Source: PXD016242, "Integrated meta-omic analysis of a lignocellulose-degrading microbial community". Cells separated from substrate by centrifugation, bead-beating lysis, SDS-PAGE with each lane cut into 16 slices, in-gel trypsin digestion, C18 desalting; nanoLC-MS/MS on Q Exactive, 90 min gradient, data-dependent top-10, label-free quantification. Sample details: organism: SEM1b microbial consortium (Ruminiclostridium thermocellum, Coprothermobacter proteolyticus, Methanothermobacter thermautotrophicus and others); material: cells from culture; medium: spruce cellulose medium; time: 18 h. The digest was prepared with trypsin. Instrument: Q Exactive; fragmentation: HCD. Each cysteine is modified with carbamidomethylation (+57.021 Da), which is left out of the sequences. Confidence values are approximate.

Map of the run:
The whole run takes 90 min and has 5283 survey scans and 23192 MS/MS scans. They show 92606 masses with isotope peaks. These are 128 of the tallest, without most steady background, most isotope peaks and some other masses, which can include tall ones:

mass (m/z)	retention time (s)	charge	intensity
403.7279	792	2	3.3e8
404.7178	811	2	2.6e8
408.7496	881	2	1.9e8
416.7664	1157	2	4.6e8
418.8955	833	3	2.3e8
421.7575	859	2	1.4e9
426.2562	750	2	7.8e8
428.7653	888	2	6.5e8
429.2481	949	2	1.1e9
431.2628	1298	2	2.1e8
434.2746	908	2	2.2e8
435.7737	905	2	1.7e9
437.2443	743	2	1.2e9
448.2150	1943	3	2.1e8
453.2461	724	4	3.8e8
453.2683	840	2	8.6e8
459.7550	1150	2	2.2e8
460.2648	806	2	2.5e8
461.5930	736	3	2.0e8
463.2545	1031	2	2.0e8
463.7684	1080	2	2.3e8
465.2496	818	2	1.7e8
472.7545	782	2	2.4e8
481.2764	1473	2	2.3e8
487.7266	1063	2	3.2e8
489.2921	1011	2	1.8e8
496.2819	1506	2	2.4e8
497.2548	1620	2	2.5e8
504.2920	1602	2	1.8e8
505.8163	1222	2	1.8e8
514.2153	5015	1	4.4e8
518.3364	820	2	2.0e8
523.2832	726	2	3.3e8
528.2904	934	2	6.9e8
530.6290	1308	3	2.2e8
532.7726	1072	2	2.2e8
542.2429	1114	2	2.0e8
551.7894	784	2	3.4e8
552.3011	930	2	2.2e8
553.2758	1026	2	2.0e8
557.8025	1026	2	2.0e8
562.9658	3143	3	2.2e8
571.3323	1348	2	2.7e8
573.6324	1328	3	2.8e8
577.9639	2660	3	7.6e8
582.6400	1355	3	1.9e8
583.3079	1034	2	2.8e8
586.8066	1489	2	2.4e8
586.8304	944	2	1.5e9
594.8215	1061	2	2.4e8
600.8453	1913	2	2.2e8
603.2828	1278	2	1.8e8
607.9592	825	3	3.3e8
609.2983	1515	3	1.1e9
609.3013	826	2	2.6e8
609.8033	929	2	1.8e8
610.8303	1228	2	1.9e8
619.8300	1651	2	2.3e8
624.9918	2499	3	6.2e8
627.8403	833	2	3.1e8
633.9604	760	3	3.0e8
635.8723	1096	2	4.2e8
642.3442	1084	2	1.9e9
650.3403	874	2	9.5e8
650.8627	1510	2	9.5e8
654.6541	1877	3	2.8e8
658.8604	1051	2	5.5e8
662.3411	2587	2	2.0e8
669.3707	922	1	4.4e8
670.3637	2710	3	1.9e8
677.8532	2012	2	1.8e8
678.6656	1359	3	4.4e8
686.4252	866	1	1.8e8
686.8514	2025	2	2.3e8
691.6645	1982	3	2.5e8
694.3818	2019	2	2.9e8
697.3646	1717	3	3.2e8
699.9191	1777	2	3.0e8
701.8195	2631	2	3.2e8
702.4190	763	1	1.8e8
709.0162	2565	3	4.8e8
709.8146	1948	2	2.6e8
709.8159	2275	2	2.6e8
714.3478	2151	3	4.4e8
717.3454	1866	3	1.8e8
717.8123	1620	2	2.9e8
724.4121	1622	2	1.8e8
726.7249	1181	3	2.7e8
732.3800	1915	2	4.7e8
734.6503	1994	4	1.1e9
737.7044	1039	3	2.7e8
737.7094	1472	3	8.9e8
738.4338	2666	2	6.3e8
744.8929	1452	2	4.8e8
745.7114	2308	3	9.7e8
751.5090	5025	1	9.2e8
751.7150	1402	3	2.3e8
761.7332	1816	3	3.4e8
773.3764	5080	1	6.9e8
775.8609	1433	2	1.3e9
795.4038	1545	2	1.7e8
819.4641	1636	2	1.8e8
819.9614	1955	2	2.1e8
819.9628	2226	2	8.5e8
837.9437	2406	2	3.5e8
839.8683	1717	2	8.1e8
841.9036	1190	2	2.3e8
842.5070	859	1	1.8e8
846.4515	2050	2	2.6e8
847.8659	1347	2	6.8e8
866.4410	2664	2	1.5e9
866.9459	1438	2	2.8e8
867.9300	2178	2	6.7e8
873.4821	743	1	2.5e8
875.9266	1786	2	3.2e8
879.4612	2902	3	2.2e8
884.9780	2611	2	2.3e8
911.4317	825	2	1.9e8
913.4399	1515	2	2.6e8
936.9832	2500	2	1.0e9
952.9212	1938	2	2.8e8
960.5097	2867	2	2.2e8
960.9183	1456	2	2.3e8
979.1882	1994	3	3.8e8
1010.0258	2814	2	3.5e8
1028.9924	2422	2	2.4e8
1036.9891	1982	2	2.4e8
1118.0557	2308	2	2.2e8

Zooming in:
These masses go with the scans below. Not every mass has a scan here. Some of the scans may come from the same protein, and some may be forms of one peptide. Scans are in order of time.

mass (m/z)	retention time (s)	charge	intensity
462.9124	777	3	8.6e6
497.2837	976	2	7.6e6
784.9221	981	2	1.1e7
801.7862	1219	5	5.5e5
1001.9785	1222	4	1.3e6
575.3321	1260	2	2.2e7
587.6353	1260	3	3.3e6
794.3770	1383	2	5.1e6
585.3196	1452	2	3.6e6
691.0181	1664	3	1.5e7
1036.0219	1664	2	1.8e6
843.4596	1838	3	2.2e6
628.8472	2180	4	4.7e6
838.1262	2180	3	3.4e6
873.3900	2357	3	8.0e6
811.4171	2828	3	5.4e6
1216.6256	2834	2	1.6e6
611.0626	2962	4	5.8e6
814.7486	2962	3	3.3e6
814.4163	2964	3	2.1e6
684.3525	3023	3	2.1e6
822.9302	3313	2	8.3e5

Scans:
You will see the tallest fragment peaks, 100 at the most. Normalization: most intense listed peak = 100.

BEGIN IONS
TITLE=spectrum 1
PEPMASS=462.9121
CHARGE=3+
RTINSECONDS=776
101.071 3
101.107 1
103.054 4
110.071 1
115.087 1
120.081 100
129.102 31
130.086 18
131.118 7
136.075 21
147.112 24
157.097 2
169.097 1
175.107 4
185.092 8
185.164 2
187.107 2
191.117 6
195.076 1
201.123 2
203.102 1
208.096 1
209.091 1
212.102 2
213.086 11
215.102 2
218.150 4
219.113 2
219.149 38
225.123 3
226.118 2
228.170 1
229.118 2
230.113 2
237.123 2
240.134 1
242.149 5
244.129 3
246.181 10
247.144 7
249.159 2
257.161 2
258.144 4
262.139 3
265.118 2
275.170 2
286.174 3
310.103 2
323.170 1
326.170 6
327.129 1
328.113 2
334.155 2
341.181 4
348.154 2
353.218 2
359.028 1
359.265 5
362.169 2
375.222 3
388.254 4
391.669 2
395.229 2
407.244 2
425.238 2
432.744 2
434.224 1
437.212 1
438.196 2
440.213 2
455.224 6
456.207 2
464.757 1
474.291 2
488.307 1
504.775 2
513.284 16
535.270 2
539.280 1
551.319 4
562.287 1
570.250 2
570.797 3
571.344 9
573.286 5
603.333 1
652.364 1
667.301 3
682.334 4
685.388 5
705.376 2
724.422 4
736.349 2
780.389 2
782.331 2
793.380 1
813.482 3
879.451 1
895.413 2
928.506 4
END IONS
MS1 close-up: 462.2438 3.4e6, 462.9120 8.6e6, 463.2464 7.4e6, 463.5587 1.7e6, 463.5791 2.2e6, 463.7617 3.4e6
Potential peptides: {"FVDPDKNPDIVK": "99%"}
Labelled peaks:
147.112 → y_1
246.181 → y_2
359.265 → y_3
474.291 → y_4
571.344 → y_5
286.174 → y_5 2+
685.388 → y_6
813.482 → y_7
407.244 → y_7 2+
928.506 → y_8
464.757 → y_8 2+
513.284 → y_9 2+
570.797 → y_10 2+
247.144 → b_2
362.169 → b_3
129.102 → y_1-H2O
130.086 → y_1-NH3
228.170 → y_2-H2O
504.775 → y_9-NH3 2+
562.287 → y_10-NH3 2+
219.149 → a_2
185.092 → int(DP-CO)
187.107 → int(VD-CO)
201.123 → int(DI-CO)
212.102 → int(NP)
213.086 → int(DP)
215.102 → int(VD)
229.118 → int(DI)
244.129 → int(DK)
326.170 → int(PDI)
327.129 → int(NPD)
328.113 → int(DPD)
341.181 → int(PDK)
425.238 → int(PDIV)
440.213 → int(NPDI)
455.224 → int(PDKN)
456.207 → int(DPDK)
667.301 → int(PDKNPD)
101.107 → imm(K)
120.081 → imm(F)

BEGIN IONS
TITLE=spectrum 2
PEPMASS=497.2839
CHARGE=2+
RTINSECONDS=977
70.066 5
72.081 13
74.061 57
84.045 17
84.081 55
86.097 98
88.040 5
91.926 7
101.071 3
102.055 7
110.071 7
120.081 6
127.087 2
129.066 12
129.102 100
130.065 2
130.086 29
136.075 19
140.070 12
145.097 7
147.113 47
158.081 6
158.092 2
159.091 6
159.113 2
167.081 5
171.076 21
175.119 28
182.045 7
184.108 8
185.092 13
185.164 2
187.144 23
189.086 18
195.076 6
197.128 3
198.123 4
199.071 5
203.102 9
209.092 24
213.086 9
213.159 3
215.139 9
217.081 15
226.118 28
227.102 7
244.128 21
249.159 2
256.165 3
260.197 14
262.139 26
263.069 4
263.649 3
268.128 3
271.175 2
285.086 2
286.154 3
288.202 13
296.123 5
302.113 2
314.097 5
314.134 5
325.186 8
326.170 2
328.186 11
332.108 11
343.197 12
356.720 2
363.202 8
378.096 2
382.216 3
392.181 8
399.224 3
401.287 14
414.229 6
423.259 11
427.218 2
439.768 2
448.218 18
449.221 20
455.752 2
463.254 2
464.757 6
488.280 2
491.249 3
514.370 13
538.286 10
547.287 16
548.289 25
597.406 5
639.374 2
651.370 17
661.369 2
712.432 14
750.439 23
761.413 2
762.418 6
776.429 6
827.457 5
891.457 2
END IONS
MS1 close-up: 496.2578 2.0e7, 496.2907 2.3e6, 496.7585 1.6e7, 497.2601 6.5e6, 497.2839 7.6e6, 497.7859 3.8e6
Potential peptides: {"DKVLDYLK": "99%"}
Labelled peaks:
147.113 → y_1
260.197 → y_2
423.259 → y_3
538.286 → y_4
651.370 → y_5
750.439 → y_6
439.768 → y_7 2+
244.128 → b_2
343.197 → b_3
286.154 → b_5 2+
129.102 → y_1-H2O
130.086 → y_1-NH3
226.118 → b_2-H2O
227.102 → b_2-NH3
325.186 → b_3-H2O
326.170 → b_3-NH3
88.040 → a_1
488.280 → precursor-H2O 2+
328.186 → int(VLD)
392.181 → int(LDY)
491.249 → int(VLDY)
72.081 → imm(V)
84.081 → imm(K-NH3)
86.097 → imm(L/I)
136.075 → imm(Y)

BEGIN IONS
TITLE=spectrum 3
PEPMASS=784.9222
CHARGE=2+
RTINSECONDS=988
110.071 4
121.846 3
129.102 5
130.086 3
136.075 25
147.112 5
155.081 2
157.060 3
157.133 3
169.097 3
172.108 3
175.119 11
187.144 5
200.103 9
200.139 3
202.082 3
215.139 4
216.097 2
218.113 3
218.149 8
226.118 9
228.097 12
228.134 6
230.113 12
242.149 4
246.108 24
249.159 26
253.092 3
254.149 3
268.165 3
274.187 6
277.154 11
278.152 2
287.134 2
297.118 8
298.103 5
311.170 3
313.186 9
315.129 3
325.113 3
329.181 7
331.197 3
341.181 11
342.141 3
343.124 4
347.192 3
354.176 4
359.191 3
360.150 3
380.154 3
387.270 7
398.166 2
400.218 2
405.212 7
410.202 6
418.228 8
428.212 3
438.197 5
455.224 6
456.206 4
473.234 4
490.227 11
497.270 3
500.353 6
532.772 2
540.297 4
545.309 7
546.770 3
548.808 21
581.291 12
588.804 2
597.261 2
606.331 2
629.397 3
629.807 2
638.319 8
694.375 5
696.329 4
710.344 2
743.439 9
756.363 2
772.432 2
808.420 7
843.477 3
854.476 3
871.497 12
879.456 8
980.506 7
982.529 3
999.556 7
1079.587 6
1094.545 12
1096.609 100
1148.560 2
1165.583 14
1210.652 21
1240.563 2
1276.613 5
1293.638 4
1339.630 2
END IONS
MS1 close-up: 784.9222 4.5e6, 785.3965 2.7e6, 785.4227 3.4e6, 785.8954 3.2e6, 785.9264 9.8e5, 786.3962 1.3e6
Potential peptides: {"SGTLNPQQNEIIVR": "99%"}
Labelled peaks:
175.119 → y_1
274.187 → y_2
387.270 → y_3
500.353 → y_4
629.397 → y_5
743.439 → y_6
871.497 → y_7
999.556 → y_8
1096.609 → y_9
548.808 → y_9 2+
1210.652 → y_10
246.108 → b_3
359.191 → b_4
473.234 → b_5
854.476 → y_7-NH3
982.529 → y_8-NH3
1079.587 → y_9-NH3
540.297 → y_9-NH3 2+
228.097 → b_3-H2O
341.181 → b_4-H2O
455.224 → b_5-H2O
456.206 → b_5-NH3
218.113 → a_3
331.197 → a_4
187.144 → int(TL-CO)
200.139 → int(LN-CO)
215.139 → int(TL)
226.118 → int(PQ)
228.134 → int(LN)
311.170 → int(TLN-H2O)
329.181 → int(TLN)
354.176 → int(PQQ)
597.261 → int(PQQNE)
710.344 → int(PQQNEI)

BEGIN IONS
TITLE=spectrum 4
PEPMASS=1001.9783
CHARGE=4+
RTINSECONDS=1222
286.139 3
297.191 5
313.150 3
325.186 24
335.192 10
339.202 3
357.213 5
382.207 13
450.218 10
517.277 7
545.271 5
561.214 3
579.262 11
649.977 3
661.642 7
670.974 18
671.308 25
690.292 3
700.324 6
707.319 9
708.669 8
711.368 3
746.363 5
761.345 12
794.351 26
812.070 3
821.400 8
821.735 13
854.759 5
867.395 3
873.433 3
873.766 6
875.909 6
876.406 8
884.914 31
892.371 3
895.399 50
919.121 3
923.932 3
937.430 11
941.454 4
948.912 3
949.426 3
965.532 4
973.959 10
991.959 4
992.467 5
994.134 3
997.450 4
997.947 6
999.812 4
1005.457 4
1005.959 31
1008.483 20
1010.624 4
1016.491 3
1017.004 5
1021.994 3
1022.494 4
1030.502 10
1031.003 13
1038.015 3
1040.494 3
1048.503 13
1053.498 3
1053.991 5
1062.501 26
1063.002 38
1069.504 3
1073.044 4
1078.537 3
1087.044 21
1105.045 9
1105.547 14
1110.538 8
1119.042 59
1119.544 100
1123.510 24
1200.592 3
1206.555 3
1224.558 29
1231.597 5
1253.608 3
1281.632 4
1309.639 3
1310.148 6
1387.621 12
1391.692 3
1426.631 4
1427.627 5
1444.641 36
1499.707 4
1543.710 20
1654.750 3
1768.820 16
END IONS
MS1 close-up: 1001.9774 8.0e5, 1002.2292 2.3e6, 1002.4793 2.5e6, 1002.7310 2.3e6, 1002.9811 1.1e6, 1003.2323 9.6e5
Potential peptides: {"VKENNDM[Oxidation]YYVANRPYHIIPQVGYTDITSQEDTSK": "99%"}
Labelled peaks:
335.192 → y_3
450.218 → y_4
579.262 → y_5
707.319 → y_6
794.351 → y_7
895.399 → y_8
1008.483 → y_9
1123.510 → y_10
1224.558 → y_11
1387.621 → y_12
1444.641 → y_13
1543.710 → y_14
1768.820 → y_16
884.914 → y_16 2+
941.454 → y_17 2+
357.213 → b_3
700.324 → b_6
937.430 → b_15 2+
1005.959 → b_16 2+
670.974 → b_16 3+
1062.501 → b_17 2+
708.669 → b_17 3+
1119.042 → b_18 2+
746.363 → b_18 3+
1231.597 → b_20 2+
821.400 → b_20 3+
1309.639 → b_22 2+
873.433 → b_22 3+
999.812 → b_25 3+
690.292 → y_6-NH3
1206.555 → y_11-H2O
1426.631 → y_13-H2O
1427.627 → y_13-NH3
1654.750 → y_15-NH3
875.909 → y_16-H2O 2+
876.406 → y_16-NH3 2+
339.202 → b_3-H2O
997.450 → b_16-NH3 2+
1053.498 → b_17-H2O 2+
1053.991 → b_17-NH3 2+
1110.538 → b_18-NH3 2+
325.186 → int(PQV)
382.207 → int(PQVG)
545.271 → int(PQVGY)
671.308 → b_16 3+ isotope
821.735 → b_20 3+ isotope
873.766 → b_22 3+ isotope
997.947 → b_16-NH3 2+ isotope
1063.002 → b_17 2+ isotope
1119.544 → b_18 2+ isotope
1310.148 → b_22 2+ isotope

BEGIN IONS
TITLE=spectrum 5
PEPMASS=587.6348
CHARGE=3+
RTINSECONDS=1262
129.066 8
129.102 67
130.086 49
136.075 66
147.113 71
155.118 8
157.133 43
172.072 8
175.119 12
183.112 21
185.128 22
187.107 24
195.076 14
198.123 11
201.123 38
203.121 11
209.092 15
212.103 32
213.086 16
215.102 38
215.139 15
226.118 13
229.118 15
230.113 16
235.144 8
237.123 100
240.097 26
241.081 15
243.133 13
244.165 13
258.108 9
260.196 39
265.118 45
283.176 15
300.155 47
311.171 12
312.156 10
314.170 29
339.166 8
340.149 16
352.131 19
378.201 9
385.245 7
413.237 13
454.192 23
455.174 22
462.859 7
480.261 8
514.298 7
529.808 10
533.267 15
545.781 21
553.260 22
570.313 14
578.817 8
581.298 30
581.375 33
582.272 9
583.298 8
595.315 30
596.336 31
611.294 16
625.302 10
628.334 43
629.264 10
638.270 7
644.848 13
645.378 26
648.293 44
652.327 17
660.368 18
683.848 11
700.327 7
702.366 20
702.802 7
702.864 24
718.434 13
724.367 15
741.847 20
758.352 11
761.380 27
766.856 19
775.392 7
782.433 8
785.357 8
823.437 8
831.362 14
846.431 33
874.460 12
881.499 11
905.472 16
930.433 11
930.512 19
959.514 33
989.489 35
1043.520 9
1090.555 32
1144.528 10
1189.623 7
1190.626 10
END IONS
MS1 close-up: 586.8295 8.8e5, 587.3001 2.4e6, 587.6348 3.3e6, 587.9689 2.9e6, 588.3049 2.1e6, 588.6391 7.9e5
Potential peptides: {"QEVDVVMLADRDEIK isolated at M+1": "99%"}
Labelled peaks:
147.113 → y_1
260.196 → y_2
660.368 → y_5
775.392 → y_6
846.431 → y_7
959.514 → y_8
480.261 → y_8 2+
1090.555 → y_9
545.781 → y_9 2+
1189.623 → y_10
595.315 → y_10 2+
644.848 → y_11 2+
702.366 → y_12 2+
258.108 → b_2
129.102 → y_1-H2O
130.086 → y_1-NH3
240.097 → b_2-H2O
241.081 → b_2-NH3
339.166 → b_3-H2O
340.149 → b_3-NH3
454.192 → b_4-H2O
455.174 → b_4-NH3
553.260 → b_5-H2O
652.327 → b_6-H2O
741.847 → b_13-H2O 2+
230.113 → a_2
581.298 → precursor-H2O 3+
300.155 → int(LAD)
314.170 → int(VDV)
413.237 → int(VDVV)
702.864 → y_12 2+ isotope
1190.626 → y_10 isotope

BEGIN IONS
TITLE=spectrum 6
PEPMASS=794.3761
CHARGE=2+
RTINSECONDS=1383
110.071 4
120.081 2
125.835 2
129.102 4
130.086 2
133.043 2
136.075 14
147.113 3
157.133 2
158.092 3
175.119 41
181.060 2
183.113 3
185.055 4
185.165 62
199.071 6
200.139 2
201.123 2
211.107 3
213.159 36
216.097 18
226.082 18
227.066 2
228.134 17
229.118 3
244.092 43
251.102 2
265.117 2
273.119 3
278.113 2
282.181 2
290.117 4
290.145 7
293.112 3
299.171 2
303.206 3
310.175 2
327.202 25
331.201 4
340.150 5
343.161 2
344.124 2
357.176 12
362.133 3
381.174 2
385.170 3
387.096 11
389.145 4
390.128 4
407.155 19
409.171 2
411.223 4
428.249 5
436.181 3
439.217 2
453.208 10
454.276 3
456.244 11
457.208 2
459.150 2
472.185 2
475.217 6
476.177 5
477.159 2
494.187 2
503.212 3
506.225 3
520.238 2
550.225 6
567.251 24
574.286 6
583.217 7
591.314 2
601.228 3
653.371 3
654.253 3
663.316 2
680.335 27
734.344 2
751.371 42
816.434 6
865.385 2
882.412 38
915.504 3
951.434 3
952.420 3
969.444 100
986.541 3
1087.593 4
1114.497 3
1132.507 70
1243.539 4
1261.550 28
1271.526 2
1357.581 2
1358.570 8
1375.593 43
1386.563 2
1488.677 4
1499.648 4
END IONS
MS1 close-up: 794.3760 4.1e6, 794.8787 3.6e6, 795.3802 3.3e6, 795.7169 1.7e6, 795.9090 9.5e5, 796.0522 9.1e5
Potential peptides: {"VLNEYSMALNYDR": "99%"}
Labelled peaks:
175.119 → y_1
290.145 → y_2
453.208 → y_3
567.251 → y_4
680.335 → y_5
751.371 → y_6
882.412 → y_7
969.444 → y_8
1132.507 → y_9
1261.550 → y_10
1375.593 → y_11
1488.677 → y_12
213.159 → b_2
327.202 → b_3
456.244 → b_4
158.092 → y_1-NH3
273.119 → y_2-NH3
436.181 → y_3-NH3
550.225 → y_4-NH3
734.344 → y_6-NH3
865.385 → y_7-NH3
951.434 → y_8-H2O
952.420 → y_8-NH3
1114.497 → y_9-H2O
1243.539 → y_10-H2O
1357.581 → y_11-H2O
1358.570 → y_11-NH3
310.175 → b_3-NH3
439.217 → b_4-NH3
185.165 → a_2
428.249 → a_4
200.139 → int(LN-CO)
216.097 → int(NE-CO)
226.082 → int(NE-H2O)
228.134 → int(LN)
244.092 → int(NE)
251.102 → int(YS)
265.117 → int(EY-CO)
278.113 → int(NY)
290.117 → int(SMA)
293.112 → int(EY)
299.171 → int(ALN)
357.176 → int(LNE)
389.145 → int(NEY-H2O)
407.155 → int(NEY)
494.187 → int(NEYS)
506.225 → int(LNYD)
520.238 → int(LNEY)
136.075 → imm(Y)

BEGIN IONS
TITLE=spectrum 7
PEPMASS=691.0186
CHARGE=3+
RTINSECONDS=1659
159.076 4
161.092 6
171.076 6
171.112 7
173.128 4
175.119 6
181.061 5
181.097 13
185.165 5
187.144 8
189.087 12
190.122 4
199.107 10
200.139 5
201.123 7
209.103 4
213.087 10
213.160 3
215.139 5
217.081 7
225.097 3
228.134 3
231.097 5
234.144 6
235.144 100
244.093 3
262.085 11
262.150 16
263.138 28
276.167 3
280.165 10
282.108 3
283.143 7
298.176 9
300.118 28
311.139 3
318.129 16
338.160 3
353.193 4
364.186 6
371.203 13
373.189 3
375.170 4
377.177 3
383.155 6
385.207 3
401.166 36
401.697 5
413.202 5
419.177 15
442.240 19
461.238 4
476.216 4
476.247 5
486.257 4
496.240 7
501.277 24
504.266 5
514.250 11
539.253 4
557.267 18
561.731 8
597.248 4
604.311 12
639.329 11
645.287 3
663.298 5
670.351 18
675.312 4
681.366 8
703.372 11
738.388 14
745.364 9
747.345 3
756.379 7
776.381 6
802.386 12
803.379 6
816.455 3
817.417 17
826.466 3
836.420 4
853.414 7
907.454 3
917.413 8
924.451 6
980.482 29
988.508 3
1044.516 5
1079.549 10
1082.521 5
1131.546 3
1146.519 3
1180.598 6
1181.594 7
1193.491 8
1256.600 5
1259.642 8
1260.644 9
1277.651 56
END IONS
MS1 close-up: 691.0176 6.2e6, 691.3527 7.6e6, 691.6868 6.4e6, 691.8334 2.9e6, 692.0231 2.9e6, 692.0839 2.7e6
Potential peptides: {"YVTSETIPTVYFIDAHSK": "99%"}
Labelled peaks:
234.144 → y_2
371.203 → y_3
442.240 → y_4
557.267 → y_5
670.351 → y_6
817.417 → y_7
980.482 → y_8
1079.549 → y_9
1180.598 → y_10
1277.651 → y_11
639.329 → y_11 2+
263.138 → b_2
364.186 → b_3
353.193 → y_3-H2O
539.253 → y_5-H2O
1259.642 → y_11-H2O
663.298 → b_6-H2O
776.381 → b_7-H2O
235.144 → a_2
280.165 → int(PTV-H2O)
298.176 → int(PTV)
300.118 → int(TSE-H2O)
318.129 → int(TSE)
419.177 → int(TSET)
461.238 → int(PTVY)
1181.594 → y_10 isotope
1260.644 → y_11-H2O isotope

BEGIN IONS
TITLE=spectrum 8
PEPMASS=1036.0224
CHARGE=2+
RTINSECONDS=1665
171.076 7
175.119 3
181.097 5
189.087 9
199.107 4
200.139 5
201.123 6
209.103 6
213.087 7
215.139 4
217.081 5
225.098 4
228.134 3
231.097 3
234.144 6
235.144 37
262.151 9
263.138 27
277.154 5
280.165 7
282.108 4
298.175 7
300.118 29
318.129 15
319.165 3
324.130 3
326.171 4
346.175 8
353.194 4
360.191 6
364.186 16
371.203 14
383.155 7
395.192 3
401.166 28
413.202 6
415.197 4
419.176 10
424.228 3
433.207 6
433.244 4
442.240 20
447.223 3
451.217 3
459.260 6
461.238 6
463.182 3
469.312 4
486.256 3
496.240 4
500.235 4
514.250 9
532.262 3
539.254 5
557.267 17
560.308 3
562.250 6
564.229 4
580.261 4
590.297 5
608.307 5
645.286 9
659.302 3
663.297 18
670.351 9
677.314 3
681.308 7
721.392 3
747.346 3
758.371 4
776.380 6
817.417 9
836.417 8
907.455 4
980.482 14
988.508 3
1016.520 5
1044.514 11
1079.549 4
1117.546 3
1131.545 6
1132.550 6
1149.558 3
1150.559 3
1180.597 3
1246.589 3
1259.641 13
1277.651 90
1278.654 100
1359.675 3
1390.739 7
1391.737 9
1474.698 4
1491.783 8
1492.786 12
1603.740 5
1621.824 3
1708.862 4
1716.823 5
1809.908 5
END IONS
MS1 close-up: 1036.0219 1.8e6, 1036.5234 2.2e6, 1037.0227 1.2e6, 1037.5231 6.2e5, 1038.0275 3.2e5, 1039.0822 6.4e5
Same neutral mass as scan 7, at another charge and at about the same time. Recurring here: scan 7's y_4, y_5, y_6, y_7, y_8, y_9, y_10 and y_11.
Potential peptides: {"YVTSETIPTVYFIDAHSK": "99%"}
Labelled peaks:
234.144 → y_2
371.203 → y_3
442.240 → y_4
557.267 → y_5
670.351 → y_6
817.417 → y_7
980.482 → y_8
1079.549 → y_9
1180.597 → y_10
1277.651 → y_11
1390.739 → y_12
1491.783 → y_13
263.138 → b_2
364.186 → b_3
451.217 → b_4
580.261 → b_5
681.308 → b_6
353.194 → y_3-H2O
424.228 → y_4-H2O
539.254 → y_5-H2O
1259.641 → y_11-H2O
346.175 → b_3-H2O
433.207 → b_4-H2O
562.250 → b_5-H2O
663.297 → b_6-H2O
776.380 → b_7-H2O
235.144 → a_2
171.076 → int(TS-H2O)
181.097 → int(PT-H2O)
189.087 → int(TS)
199.107 → int(PT)
201.123 → int(VT)
209.103 → int(AH)
213.087 → int(ET-H2O)
215.139 → int(TI)
217.081 → int(SE)
225.098 → int(HS)
231.097 → int(ET)
280.165 → int(PTV-H2O)
298.175 → int(PTV)
300.118 → int(TSE-H2O)
318.129 → int(TSE)
324.130 → int(DAH)
419.176 → int(TSET)
447.223 → int(FIDA)
461.238 → int(PTVY)
608.307 → int(PTVYF)
721.392 → int(PTVYFI)
1278.654 → y_11 isotope
1391.737 → y_12 isotope
1492.786 → y_13 isotope

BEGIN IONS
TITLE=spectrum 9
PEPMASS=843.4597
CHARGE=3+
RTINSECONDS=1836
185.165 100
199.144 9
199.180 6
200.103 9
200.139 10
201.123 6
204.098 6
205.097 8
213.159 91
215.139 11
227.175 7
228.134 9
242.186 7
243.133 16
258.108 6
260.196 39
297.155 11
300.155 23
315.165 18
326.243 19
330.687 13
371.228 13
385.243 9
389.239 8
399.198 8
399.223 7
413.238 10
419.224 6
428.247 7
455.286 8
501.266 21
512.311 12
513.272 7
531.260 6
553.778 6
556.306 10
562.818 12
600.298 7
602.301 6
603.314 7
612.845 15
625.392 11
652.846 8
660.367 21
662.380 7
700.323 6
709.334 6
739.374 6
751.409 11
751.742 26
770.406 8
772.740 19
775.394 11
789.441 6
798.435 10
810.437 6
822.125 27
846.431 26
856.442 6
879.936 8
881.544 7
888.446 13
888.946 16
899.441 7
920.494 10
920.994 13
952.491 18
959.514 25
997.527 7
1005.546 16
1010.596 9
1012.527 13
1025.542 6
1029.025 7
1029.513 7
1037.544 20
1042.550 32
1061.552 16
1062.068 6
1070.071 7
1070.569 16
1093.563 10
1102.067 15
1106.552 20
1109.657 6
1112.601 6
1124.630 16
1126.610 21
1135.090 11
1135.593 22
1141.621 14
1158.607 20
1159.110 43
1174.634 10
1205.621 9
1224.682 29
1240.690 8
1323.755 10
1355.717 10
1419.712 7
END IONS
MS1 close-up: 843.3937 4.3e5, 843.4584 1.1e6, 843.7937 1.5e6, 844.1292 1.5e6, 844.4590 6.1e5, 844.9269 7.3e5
Potential peptides: {"VILEGLKQEVDVVM[Oxidation]LADRDEIK": "99%"}
Labelled peaks:
260.196 → y_2
389.239 → y_3
660.367 → y_5
330.687 → y_5 2+
775.394 → y_6
846.431 → y_7
959.514 → y_8
1106.552 → y_9
553.778 → y_9 2+
1205.621 → y_10
603.314 → y_10 2+
652.846 → y_11 2+
1419.712 → y_12
888.446 → y_15 2+
952.491 → y_16 2+
1037.544 → y_18 2+
1102.067 → y_19 2+
1158.607 → y_20 2+
772.740 → y_20 3+
810.437 → y_21 3+
213.159 → b_2
326.243 → b_3
455.286 → b_4
512.311 → b_5
625.392 → b_6
881.544 → b_8
1010.596 → b_9
1109.657 → b_10
1224.682 → b_11
612.845 → b_11 2+
1323.755 → b_12
662.380 → b_12 2+
1070.569 → b_19 2+
1135.090 → b_20 2+
242.186 → y_2-H2O
371.228 → y_3-H2O
1042.550 → y_9-CH4SO
1141.621 → y_10-CH4SO
1240.690 → y_11-CH4SO
1355.717 → y_12-CH4SO
856.442 → y_15-CH4SO 2+
879.936 → y_15-NH3 2+
920.494 → y_16-CH4SO 2+
1005.546 → y_18-CH4SO 2+
1029.025 → y_18-NH3 2+
1070.071 → y_19-CH4SO 2+
1093.563 → y_19-NH3 2+
1126.610 → y_20-CH4SO 2+
185.165 → a_2
822.125 → precursor-CH4SO 3+
199.144 → int(VV)
199.180 → int(IL-CO)
215.139 → int(LE-CO)
227.175 → int(IL)
243.133 → int(LE)
258.108 → int(QE)
300.155 → int(LEG)
413.238 → int(ILEG)
428.247 → int(EGLK)
888.946 → y_15 2+ isotope
920.994 → y_16-CH4SO 2+ isotope
1135.593 → b_20 2+ isotope
1159.110 → y_20 2+ isotope

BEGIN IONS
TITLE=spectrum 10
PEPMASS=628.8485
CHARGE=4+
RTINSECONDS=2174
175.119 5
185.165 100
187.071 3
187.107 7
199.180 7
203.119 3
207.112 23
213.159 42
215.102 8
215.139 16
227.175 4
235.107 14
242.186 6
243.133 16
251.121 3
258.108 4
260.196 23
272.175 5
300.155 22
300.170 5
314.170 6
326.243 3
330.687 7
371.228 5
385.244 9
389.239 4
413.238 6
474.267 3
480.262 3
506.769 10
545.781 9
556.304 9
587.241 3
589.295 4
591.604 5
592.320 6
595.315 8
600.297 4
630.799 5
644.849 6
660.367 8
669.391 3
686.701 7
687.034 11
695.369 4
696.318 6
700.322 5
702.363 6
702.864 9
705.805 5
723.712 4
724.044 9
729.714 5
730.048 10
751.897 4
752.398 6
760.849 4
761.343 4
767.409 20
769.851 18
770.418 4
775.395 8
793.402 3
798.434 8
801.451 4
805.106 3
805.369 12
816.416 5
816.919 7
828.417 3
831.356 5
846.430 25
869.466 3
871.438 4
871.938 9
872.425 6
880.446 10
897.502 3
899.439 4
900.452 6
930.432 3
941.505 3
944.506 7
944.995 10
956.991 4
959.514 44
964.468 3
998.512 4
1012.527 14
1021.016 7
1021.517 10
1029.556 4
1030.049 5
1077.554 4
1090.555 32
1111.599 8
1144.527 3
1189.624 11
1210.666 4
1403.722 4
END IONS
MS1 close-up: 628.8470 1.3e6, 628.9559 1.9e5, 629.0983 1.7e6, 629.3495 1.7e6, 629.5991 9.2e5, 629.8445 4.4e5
Compared with scan 9, this peptide measures about 15.99 Da lighter. The peaks in common include scan 9's b_3, y_2, y_3, y_5, y_5 2+, y_6, y_7 and y_8. Moved by the same mass, divided by the ion's charge: that scan's y_9 to 1090.555, y_9 2+ to 545.781, y_10 to 1189.624, y_10 2+ to 595.315, y_11 2+ to 644.849.
Potential peptides: {"VILEGLKQEVDVVMLADRDEIK": "99%"}
Labelled peaks:
260.196 → y_2
389.239 → y_3
660.367 → y_5
330.687 → y_5 2+
775.395 → y_6
846.430 → y_7
959.514 → y_8
480.262 → y_8 2+
1090.555 → y_9
545.781 → y_9 2+
1189.624 → y_10
595.315 → y_10 2+
644.849 → y_11 2+
1403.722 → y_12
702.363 → y_12 2+
751.897 → y_13 2+
816.416 → y_14 2+
880.446 → y_15 2+
1029.556 → y_18 2+
686.701 → y_18 3+
729.714 → y_19 3+
767.409 → y_20 3+
805.106 → y_21 3+
213.159 → b_2
326.243 → b_3
242.186 → y_2-H2O
371.228 → y_3-H2O
828.417 → y_7-H2O
941.505 → y_8-H2O
871.438 → y_15-H2O 2+
871.938 → y_15-NH3 2+
185.165 → a_2
187.071 → int(EG)
187.107 → int(VD-CO)
199.180 → int(IL-CO)
215.102 → int(VD)
215.139 → int(LE-CO)
227.175 → int(IL)
243.133 → int(LE)
258.108 → int(QE)
300.155 → int(LEG)
314.170 → int(VDV)
413.238 → int(ILEG)
687.034 → y_18 3+ isotope
702.864 → y_12 2+ isotope
730.048 → y_19 3+ isotope
752.398 → y_13 2+ isotope
816.919 → y_14 2+ isotope
1030.049 → y_18 2+ isotope

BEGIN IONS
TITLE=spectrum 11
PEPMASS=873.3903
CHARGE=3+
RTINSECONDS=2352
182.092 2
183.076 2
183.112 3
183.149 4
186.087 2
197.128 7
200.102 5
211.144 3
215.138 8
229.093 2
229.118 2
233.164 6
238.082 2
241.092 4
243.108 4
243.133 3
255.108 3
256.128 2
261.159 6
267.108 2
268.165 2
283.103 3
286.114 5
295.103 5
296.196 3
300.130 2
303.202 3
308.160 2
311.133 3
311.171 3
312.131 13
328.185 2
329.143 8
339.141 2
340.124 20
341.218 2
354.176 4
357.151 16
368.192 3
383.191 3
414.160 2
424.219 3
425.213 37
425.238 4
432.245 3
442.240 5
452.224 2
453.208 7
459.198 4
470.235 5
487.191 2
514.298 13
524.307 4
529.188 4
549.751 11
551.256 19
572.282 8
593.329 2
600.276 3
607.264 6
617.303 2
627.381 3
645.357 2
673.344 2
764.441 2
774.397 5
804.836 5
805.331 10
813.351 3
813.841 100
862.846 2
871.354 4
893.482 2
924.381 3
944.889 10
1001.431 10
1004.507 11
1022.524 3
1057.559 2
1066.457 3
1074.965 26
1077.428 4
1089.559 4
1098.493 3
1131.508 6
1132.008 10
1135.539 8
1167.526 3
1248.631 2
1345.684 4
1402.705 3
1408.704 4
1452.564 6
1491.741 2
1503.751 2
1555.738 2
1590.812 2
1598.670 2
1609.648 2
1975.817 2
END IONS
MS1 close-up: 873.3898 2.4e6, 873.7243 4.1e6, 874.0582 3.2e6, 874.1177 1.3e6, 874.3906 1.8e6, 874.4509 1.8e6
Potential peptides: {"GGGNAIFLFDPSNDDERFDNFDR": "99%"}
Labelled peaks:
551.256 → y_4
813.351 → y_6
1098.493 → y_8
549.751 → y_8 2+
607.264 → y_9 2+
813.841 → y_13 2+
871.354 → y_14 2+
944.889 → y_15 2+
1001.431 → y_16 2+
1074.965 → y_17 2+
1131.508 → y_18 2+
286.114 → b_4
357.151 → b_5
470.235 → b_6
617.303 → b_7
1609.648 → y_13-NH3
804.836 → y_13-H2O 2+
805.331 → y_13-NH3 2+
862.846 → y_14-NH3 2+
1066.457 → y_17-NH3 2+
339.141 → b_5-H2O
340.124 → b_5-NH3
452.224 → b_6-H2O
453.208 → b_6-NH3
600.276 → b_7-NH3
442.240 → a_6
186.087 → int(NA)
229.093 → int(GGN)
233.164 → int(IF-CO)
243.108 → int(GNA)
261.159 → int(IF)
300.130 → int(GGNA)
414.160 → int(DPSN)
529.188 → int(PSNDD)
1132.008 → y_18 2+ isotope

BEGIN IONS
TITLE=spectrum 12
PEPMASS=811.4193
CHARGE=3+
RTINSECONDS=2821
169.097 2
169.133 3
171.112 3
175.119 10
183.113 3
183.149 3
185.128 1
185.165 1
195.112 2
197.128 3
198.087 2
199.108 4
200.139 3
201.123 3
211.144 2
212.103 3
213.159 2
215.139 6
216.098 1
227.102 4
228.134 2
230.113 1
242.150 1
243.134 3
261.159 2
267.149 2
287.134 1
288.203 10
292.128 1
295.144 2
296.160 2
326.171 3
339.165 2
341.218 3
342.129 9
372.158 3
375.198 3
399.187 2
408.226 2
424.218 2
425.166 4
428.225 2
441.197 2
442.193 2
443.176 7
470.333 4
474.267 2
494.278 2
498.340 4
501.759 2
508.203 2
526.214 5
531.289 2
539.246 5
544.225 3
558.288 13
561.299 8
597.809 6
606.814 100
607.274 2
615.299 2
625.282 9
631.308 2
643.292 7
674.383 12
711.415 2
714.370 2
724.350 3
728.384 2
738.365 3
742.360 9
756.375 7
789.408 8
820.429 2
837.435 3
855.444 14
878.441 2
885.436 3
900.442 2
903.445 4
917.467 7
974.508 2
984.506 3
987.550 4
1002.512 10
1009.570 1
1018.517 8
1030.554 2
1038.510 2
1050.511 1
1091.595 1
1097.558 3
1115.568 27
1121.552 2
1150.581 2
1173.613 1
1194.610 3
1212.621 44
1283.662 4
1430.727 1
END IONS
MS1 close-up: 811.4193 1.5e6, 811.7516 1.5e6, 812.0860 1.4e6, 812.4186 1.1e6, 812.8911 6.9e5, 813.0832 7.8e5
Potential peptides: {"VPEDTTVLFFAPPTQDLSVAER": "99%"}
Labelled peaks:
175.119 → y_1
375.198 → y_3
474.267 → y_4
561.299 → y_5
674.383 → y_6
789.408 → y_7
917.467 → y_8
1018.517 → y_9
1115.568 → y_10
558.288 → y_10 2+
1212.621 → y_11
606.814 → y_11 2+
1283.662 → y_12
1430.727 → y_13
197.128 → b_2
326.171 → b_3
441.197 → b_4
643.292 → b_6
742.360 → b_7
855.444 → b_8
1002.512 → b_9
287.134 → y_2-NH3
900.442 → y_8-NH3
1097.558 → y_10-H2O
1194.610 → y_11-H2O
597.809 → y_11-H2O 2+
625.282 → b_6-H2O
724.350 → b_7-H2O
837.435 → b_8-H2O
984.506 → b_9-H2O
169.133 → a_2
615.299 → a_6
714.370 → a_7
169.097 → int(AP)
171.112 → int(VA)
183.113 → int(TV-H2O)
185.165 → int(VL-CO)
195.112 → int(PP)
199.108 → int(PT)
201.123 → int(TV)
212.103 → int(TQ-H2O)
213.159 → int(VL)
227.102 → int(PE)
230.113 → int(TQ)
261.159 → int(LF)
267.149 → int(FF-CO)
295.144 → int(FF)
296.160 → int(PPT)
342.129 → int(PED)
408.226 → int(LFF)
424.218 → int(PPTQ)
442.193 → int(PTQD)
443.176 → int(PEDT)
539.246 → int(PPTQD)
544.225 → int(PEDTT)

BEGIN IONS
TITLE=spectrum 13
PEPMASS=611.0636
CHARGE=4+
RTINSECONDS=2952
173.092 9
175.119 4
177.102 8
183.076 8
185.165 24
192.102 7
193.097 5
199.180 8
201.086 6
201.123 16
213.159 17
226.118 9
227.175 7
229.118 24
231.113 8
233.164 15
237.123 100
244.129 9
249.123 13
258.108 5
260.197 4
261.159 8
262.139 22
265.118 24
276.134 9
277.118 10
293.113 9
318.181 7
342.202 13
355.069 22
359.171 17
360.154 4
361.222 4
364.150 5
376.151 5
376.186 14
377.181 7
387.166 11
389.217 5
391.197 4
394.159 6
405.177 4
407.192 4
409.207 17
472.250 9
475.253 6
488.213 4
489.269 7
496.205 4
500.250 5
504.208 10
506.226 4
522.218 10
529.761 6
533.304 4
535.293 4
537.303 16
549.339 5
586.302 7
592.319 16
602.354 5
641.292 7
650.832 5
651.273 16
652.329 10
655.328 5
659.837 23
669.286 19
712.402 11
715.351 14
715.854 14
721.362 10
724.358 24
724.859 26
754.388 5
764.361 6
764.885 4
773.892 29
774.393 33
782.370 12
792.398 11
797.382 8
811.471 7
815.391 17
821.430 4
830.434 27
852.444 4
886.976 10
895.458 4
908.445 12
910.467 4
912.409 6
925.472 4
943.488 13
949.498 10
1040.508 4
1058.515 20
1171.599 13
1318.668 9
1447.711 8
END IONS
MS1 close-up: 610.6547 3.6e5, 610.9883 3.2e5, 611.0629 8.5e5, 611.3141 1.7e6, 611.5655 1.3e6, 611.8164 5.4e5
Potential peptides: {"TYEAGFILVEFLDKYDKFDK": "99%"}
Labelled peaks:
262.139 → y_2
409.207 → y_3
537.303 → y_4
652.329 → y_5
815.391 → y_6
943.488 → y_7
472.250 → y_7 2+
1058.515 → y_8
529.761 → y_8 2+
1171.599 → y_9
586.302 → y_9 2+
1318.668 → y_10
659.837 → y_10 2+
1447.711 → y_11
724.358 → y_11 2+
773.892 → y_12 2+
830.434 → y_13 2+
886.976 → y_14 2+
265.118 → b_2
394.159 → b_3
522.218 → b_5
669.286 → b_6
782.370 → b_7
895.458 → b_8
244.129 → y_2-H2O
391.197 → y_3-H2O
797.382 → y_6-H2O
925.472 → y_7-H2O
1040.508 → y_8-H2O
650.832 → y_10-H2O 2+
715.351 → y_11-H2O 2+
764.885 → y_12-H2O 2+
821.430 → y_13-H2O 2+
376.151 → b_3-H2O
504.208 → b_5-H2O
651.273 → b_6-H2O
764.361 → b_7-H2O
237.123 → a_2
641.292 → a_6
173.092 → int(EA-CO)
183.076 → int(EA-H2O)
185.165 → int(LV-CO)
199.180 → int(IL-CO)
201.086 → int(EA)
201.123 → int(VE-CO)
213.159 → int(LV)
227.175 → int(IL)
229.118 → int(VE)
249.123 → int(EF-CO)
258.108 → int(EAG)
276.134 → int(AGF)
277.118 → int(EF)
293.113 → int(YE)
318.181 → int(GFI)
342.202 → int(LVE)
364.150 → int(YEA)
376.186 → int(VEF)
389.217 → int(AGFI)
405.177 → int(EAGF)
407.192 → int(DKY)
506.226 → int(DKFD)
715.854 → y_11-H2O 2+ isotope
724.859 → y_11 2+ isotope
774.393 → y_12 2+ isotope
Probable second peptide in the scan: IFVEIVIAPSFTEGALK (3+), giving y_2 260.197, b_2 261.159, b_4 489.269, b_5 602.354, y_8 852.444, y_9 949.498

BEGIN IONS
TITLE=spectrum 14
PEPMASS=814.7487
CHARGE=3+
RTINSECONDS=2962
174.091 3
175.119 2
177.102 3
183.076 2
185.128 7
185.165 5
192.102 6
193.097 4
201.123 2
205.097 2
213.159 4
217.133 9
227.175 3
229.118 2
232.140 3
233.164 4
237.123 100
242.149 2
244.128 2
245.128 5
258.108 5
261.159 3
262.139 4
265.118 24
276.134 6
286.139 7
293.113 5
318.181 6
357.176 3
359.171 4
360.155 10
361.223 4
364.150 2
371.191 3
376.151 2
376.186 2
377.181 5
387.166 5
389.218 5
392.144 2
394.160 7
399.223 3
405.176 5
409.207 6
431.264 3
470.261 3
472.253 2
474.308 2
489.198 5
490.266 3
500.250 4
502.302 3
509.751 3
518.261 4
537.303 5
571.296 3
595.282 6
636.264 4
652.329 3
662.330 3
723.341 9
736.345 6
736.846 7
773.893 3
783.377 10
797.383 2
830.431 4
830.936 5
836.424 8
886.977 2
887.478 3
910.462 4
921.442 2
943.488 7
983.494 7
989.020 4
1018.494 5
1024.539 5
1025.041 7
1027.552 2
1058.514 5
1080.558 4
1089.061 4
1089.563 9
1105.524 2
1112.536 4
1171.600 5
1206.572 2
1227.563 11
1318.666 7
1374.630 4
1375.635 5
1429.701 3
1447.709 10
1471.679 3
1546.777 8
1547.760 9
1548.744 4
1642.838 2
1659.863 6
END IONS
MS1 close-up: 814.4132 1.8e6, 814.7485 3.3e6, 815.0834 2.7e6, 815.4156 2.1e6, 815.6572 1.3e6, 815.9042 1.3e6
Potential peptides: {"TYEAGFILVEFLDKYDKFDK isolated at M+1": "99%"}
Labelled peaks:
262.139 → y_2
409.207 → y_3
537.303 → y_4
652.329 → y_5
943.488 → y_7
1058.514 → y_8
1171.600 → y_9
1318.666 → y_10
1447.709 → y_11
1546.777 → y_12
773.893 → y_12 2+
1659.863 → y_13
830.431 → y_13 2+
886.977 → y_14 2+
989.020 → y_16 2+
1024.539 → y_17 2+
1089.061 → y_18 2+
265.118 → b_2
394.160 → b_3
244.128 → y_2-H2O
797.383 → y_6-H2O
1429.701 → y_11-H2O
1642.838 → y_13-NH3
376.151 → b_3-H2O
237.123 → a_2
177.102 → int(GF-CO)
185.165 → int(LV-CO)
201.123 → int(VE-CO)
205.097 → int(GF)
213.159 → int(LV)
227.175 → int(IL)
229.118 → int(VE)
233.164 → int(FI-CO)
258.108 → int(EAG)
261.159 → int(FI)
276.134 → int(AGF)
293.113 → int(YE)
318.181 → int(GFI)
364.150 → int(YEA)
376.186 → int(VEF)
389.218 → int(AGFI)
405.176 → int(EAGF)
431.264 → int(GFIL)
830.936 → y_13 2+ isotope
887.478 → y_14 2+ isotope
1025.041 → y_17 2+ isotope
1089.563 → y_18 2+ isotope

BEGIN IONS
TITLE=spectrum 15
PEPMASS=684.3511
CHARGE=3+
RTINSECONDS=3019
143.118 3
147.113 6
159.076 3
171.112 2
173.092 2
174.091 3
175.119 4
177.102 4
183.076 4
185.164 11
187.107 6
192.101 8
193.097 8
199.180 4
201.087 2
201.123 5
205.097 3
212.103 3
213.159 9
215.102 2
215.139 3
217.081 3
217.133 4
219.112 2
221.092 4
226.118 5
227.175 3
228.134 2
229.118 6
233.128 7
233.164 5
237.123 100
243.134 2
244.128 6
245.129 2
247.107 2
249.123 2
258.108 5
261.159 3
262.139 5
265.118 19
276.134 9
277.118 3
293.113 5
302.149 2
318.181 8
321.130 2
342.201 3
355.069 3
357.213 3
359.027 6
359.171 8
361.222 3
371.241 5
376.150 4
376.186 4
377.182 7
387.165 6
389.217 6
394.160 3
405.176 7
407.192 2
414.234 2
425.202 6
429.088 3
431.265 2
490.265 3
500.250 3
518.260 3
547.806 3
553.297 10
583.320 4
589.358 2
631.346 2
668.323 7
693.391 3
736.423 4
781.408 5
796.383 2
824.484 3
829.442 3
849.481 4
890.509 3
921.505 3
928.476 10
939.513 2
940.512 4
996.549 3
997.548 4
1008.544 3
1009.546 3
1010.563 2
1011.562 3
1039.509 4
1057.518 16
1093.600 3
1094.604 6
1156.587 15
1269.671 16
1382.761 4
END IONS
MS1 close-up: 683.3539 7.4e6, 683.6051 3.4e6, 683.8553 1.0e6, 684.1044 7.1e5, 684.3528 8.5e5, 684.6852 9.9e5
Compared with scan 13, this peptide measures about 390.19 Da lighter. Shared peaks include scan 13's b_2, b_3 and y_2. Moved by the same mass: that scan's y_4 to 147.113 (y_1 here), y_6 to 425.202 (y_3 here), y_7 to 553.297 (y_4 here), y_8 to 668.323 (y_5 here), y_9 to 781.408 (y_6 here).
Potential peptides: {"TYEAGFILVEFLDKYDK": "99%"}
Labelled peaks:
147.113 → y_1
262.139 → y_2
425.202 → y_3
553.297 → y_4
668.323 → y_5
781.408 → y_6
928.476 → y_7
1057.518 → y_8
1156.587 → y_9
1269.671 → y_10
1382.761 → y_11
829.442 → y_14 2+
265.118 → b_2
394.160 → b_3
244.128 → y_2-H2O
407.192 → y_3-H2O
1039.509 → y_8-H2O
247.107 → b_2-H2O
376.150 → b_3-H2O
237.123 → a_2
173.092 → int(EA-CO)
177.102 → int(GF-CO)
183.076 → int(EA-H2O)
185.164 → int(LV-CO)
199.180 → int(IL-CO)
201.087 → int(EA)
201.123 → int(VE-CO)
205.097 → int(GF)
213.159 → int(LV)
227.175 → int(IL)
229.118 → int(VE)
233.164 → int(FI-CO)
249.123 → int(EF-CO)
258.108 → int(EAG)
261.159 → int(FI)
276.134 → int(AGF)
277.118 → int(EF)
293.113 → int(YE)
318.181 → int(GFI)
342.201 → int(LVE)
357.213 → int(LDK)
376.186 → int(VEF)
389.217 → int(AGFI)
405.176 → int(EAGF)
431.265 → int(GFIL)

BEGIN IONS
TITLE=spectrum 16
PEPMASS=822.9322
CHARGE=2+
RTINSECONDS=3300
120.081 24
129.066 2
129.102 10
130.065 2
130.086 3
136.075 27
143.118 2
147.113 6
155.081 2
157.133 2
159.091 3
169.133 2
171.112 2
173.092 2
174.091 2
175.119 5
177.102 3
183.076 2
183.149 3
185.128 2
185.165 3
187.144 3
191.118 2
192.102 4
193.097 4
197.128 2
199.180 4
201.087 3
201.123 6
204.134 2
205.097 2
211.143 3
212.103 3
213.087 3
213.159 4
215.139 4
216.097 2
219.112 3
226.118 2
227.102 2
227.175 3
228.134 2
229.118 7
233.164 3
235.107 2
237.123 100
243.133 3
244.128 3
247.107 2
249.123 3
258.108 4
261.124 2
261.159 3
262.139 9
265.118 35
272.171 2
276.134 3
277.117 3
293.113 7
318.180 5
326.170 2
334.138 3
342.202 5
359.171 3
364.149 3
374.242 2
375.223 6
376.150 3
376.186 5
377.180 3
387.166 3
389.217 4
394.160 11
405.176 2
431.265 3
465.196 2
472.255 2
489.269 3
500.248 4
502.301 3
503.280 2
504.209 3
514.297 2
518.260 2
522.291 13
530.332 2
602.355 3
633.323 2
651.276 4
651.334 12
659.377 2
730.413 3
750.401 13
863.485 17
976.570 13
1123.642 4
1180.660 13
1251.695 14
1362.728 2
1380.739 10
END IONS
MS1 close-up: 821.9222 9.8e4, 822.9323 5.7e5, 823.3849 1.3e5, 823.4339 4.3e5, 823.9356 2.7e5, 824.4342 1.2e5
Relative to scan 15, this peptide measures about 406.18 Da lighter. The peaks in common include scan 15's b_2, b_3, y_1 and y_2. Moved by the same mass: scan 15's y_6 to 375.223 (y_3 here), y_7 to 522.291 (y_4 here), y_8 to 651.334 (y_5 here), y_9 to 750.401 (y_6 here), y_10 to 863.485 (y_7 here).
Potential peptides: {"TYEAGFILVEFLDK": "99%"}
Labelled peaks:
147.113 → y_1
262.139 → y_2
375.223 → y_3
522.291 → y_4
651.334 → y_5
750.401 → y_6
863.485 → y_7
976.570 → y_8
1123.642 → y_9
1180.660 → y_10
1251.695 → y_11
1380.739 → y_12
265.118 → b_2
394.160 → b_3
465.196 → b_4
129.102 → y_1-H2O
130.086 → y_1-NH3
244.128 → y_2-H2O
633.323 → y_5-H2O
1362.728 → y_12-H2O
247.107 → b_2-H2O
376.150 → b_3-H2O
504.209 → b_5-H2O
651.276 → b_6-H2O
237.123 → a_2
129.066 → int(AG)
173.092 → int(EA-CO)
177.102 → int(GF-CO)
183.076 → int(EA-H2O)
185.165 → int(LV-CO)
199.180 → int(IL-CO)
201.087 → int(EA)
201.123 → int(VE-CO)
205.097 → int(GF)
213.159 → int(LV)
227.175 → int(IL)
229.118 → int(VE)
233.164 → int(FI-CO)
249.123 → int(EF-CO)
258.108 → int(EAG)
261.159 → int(FI)
276.134 → int(AGF)
277.117 → int(EF)
293.113 → int(YE)
318.180 → int(GFI)
342.202 → int(LVE)
364.149 → int(YEA)
374.242 → int(FIL)
376.186 → int(VEF)
389.217 → int(AGFI)
405.176 → int(EAGF)
431.265 → int(GFIL)
489.269 → int(LVEF)
120.081 → imm(F)
136.075 → imm(Y)

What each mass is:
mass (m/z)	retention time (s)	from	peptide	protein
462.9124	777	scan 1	FVDPDKNPDIVK	ABC-type uncharacterized transport system (A3DIX8)
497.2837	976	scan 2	DKVLDYLK	ABC-type uncharacterized transport system (A3DIX8)
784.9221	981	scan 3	SGTLNPQQNEIIVR	ABC-type uncharacterized transport system (A3DIX8)
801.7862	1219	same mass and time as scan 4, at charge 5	VKENNDM[Oxidation]YYVANRPYHIIPQVGYTDITSQEDTSK	ABC-type uncharacterized transport system (A3DIX8)
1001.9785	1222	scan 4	VKENNDM[Oxidation]YYVANRPYHIIPQVGYTDITSQEDTSK	ABC-type uncharacterized transport system (A3DIX8)
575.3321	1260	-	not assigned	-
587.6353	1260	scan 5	QEVDVVMLADRDEIK isolated at M+1	ABC-type uncharacterized transport system (A3DIX8)
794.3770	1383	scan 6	VLNEYSMALNYDR	ABC-type uncharacterized transport system (A3DIX8)
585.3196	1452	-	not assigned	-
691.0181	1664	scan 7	YVTSETIPTVYFIDAHSK	ABC-type uncharacterized transport system (A3DIX8)
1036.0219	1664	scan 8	YVTSETIPTVYFIDAHSK	ABC-type uncharacterized transport system (A3DIX8)
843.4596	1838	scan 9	VILEGLKQEVDVVM[Oxidation]LADRDEIK	ABC-type uncharacterized transport system (A3DIX8)
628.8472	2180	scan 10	VILEGLKQEVDVVMLADRDEIK	ABC-type uncharacterized transport system (A3DIX8)
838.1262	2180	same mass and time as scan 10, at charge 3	VILEGLKQEVDVVMLADRDEIK	ABC-type uncharacterized transport system (A3DIX8)
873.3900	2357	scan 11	GGGNAIFLFDPSNDDERFDNFDR	ABC-type uncharacterized transport system (A3DIX8)
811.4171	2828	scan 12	VPEDTTVLFFAPPTQDLSVAER	ABC-type uncharacterized transport system (A3DIX8)
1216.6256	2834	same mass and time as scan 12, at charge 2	VPEDTTVLFFAPPTQDLSVAER	ABC-type uncharacterized transport system (A3DIX8)
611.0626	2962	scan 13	TYEAGFILVEFLDKYDKFDK	ABC-type uncharacterized transport system (A3DIX8)
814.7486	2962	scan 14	TYEAGFILVEFLDKYDKFDK isolated at M+1	ABC-type uncharacterized transport system (A3DIX8)
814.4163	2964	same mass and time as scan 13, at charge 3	TYEAGFILVEFLDKYDKFDK	ABC-type uncharacterized transport system (A3DIX8)
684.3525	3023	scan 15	TYEAGFILVEFLDKYDK	ABC-type uncharacterized transport system (A3DIX8)
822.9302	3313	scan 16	TYEAGFILVEFLDK	ABC-type uncharacterized transport system (A3DIX8)

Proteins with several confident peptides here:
- Scans 1, 2, 3, 4, 5, 6, 7, 8, 9, 10, 11, 12, 13, 14, 15 and 16: 13 peptides of ABC-type uncharacterized transport system (Cthe_2708, A3DIX8, Acetivibrio thermocellus). These scans cover residues 58-99, 104-115, 120-133, 169-186 and 218-317 of its 473 residues.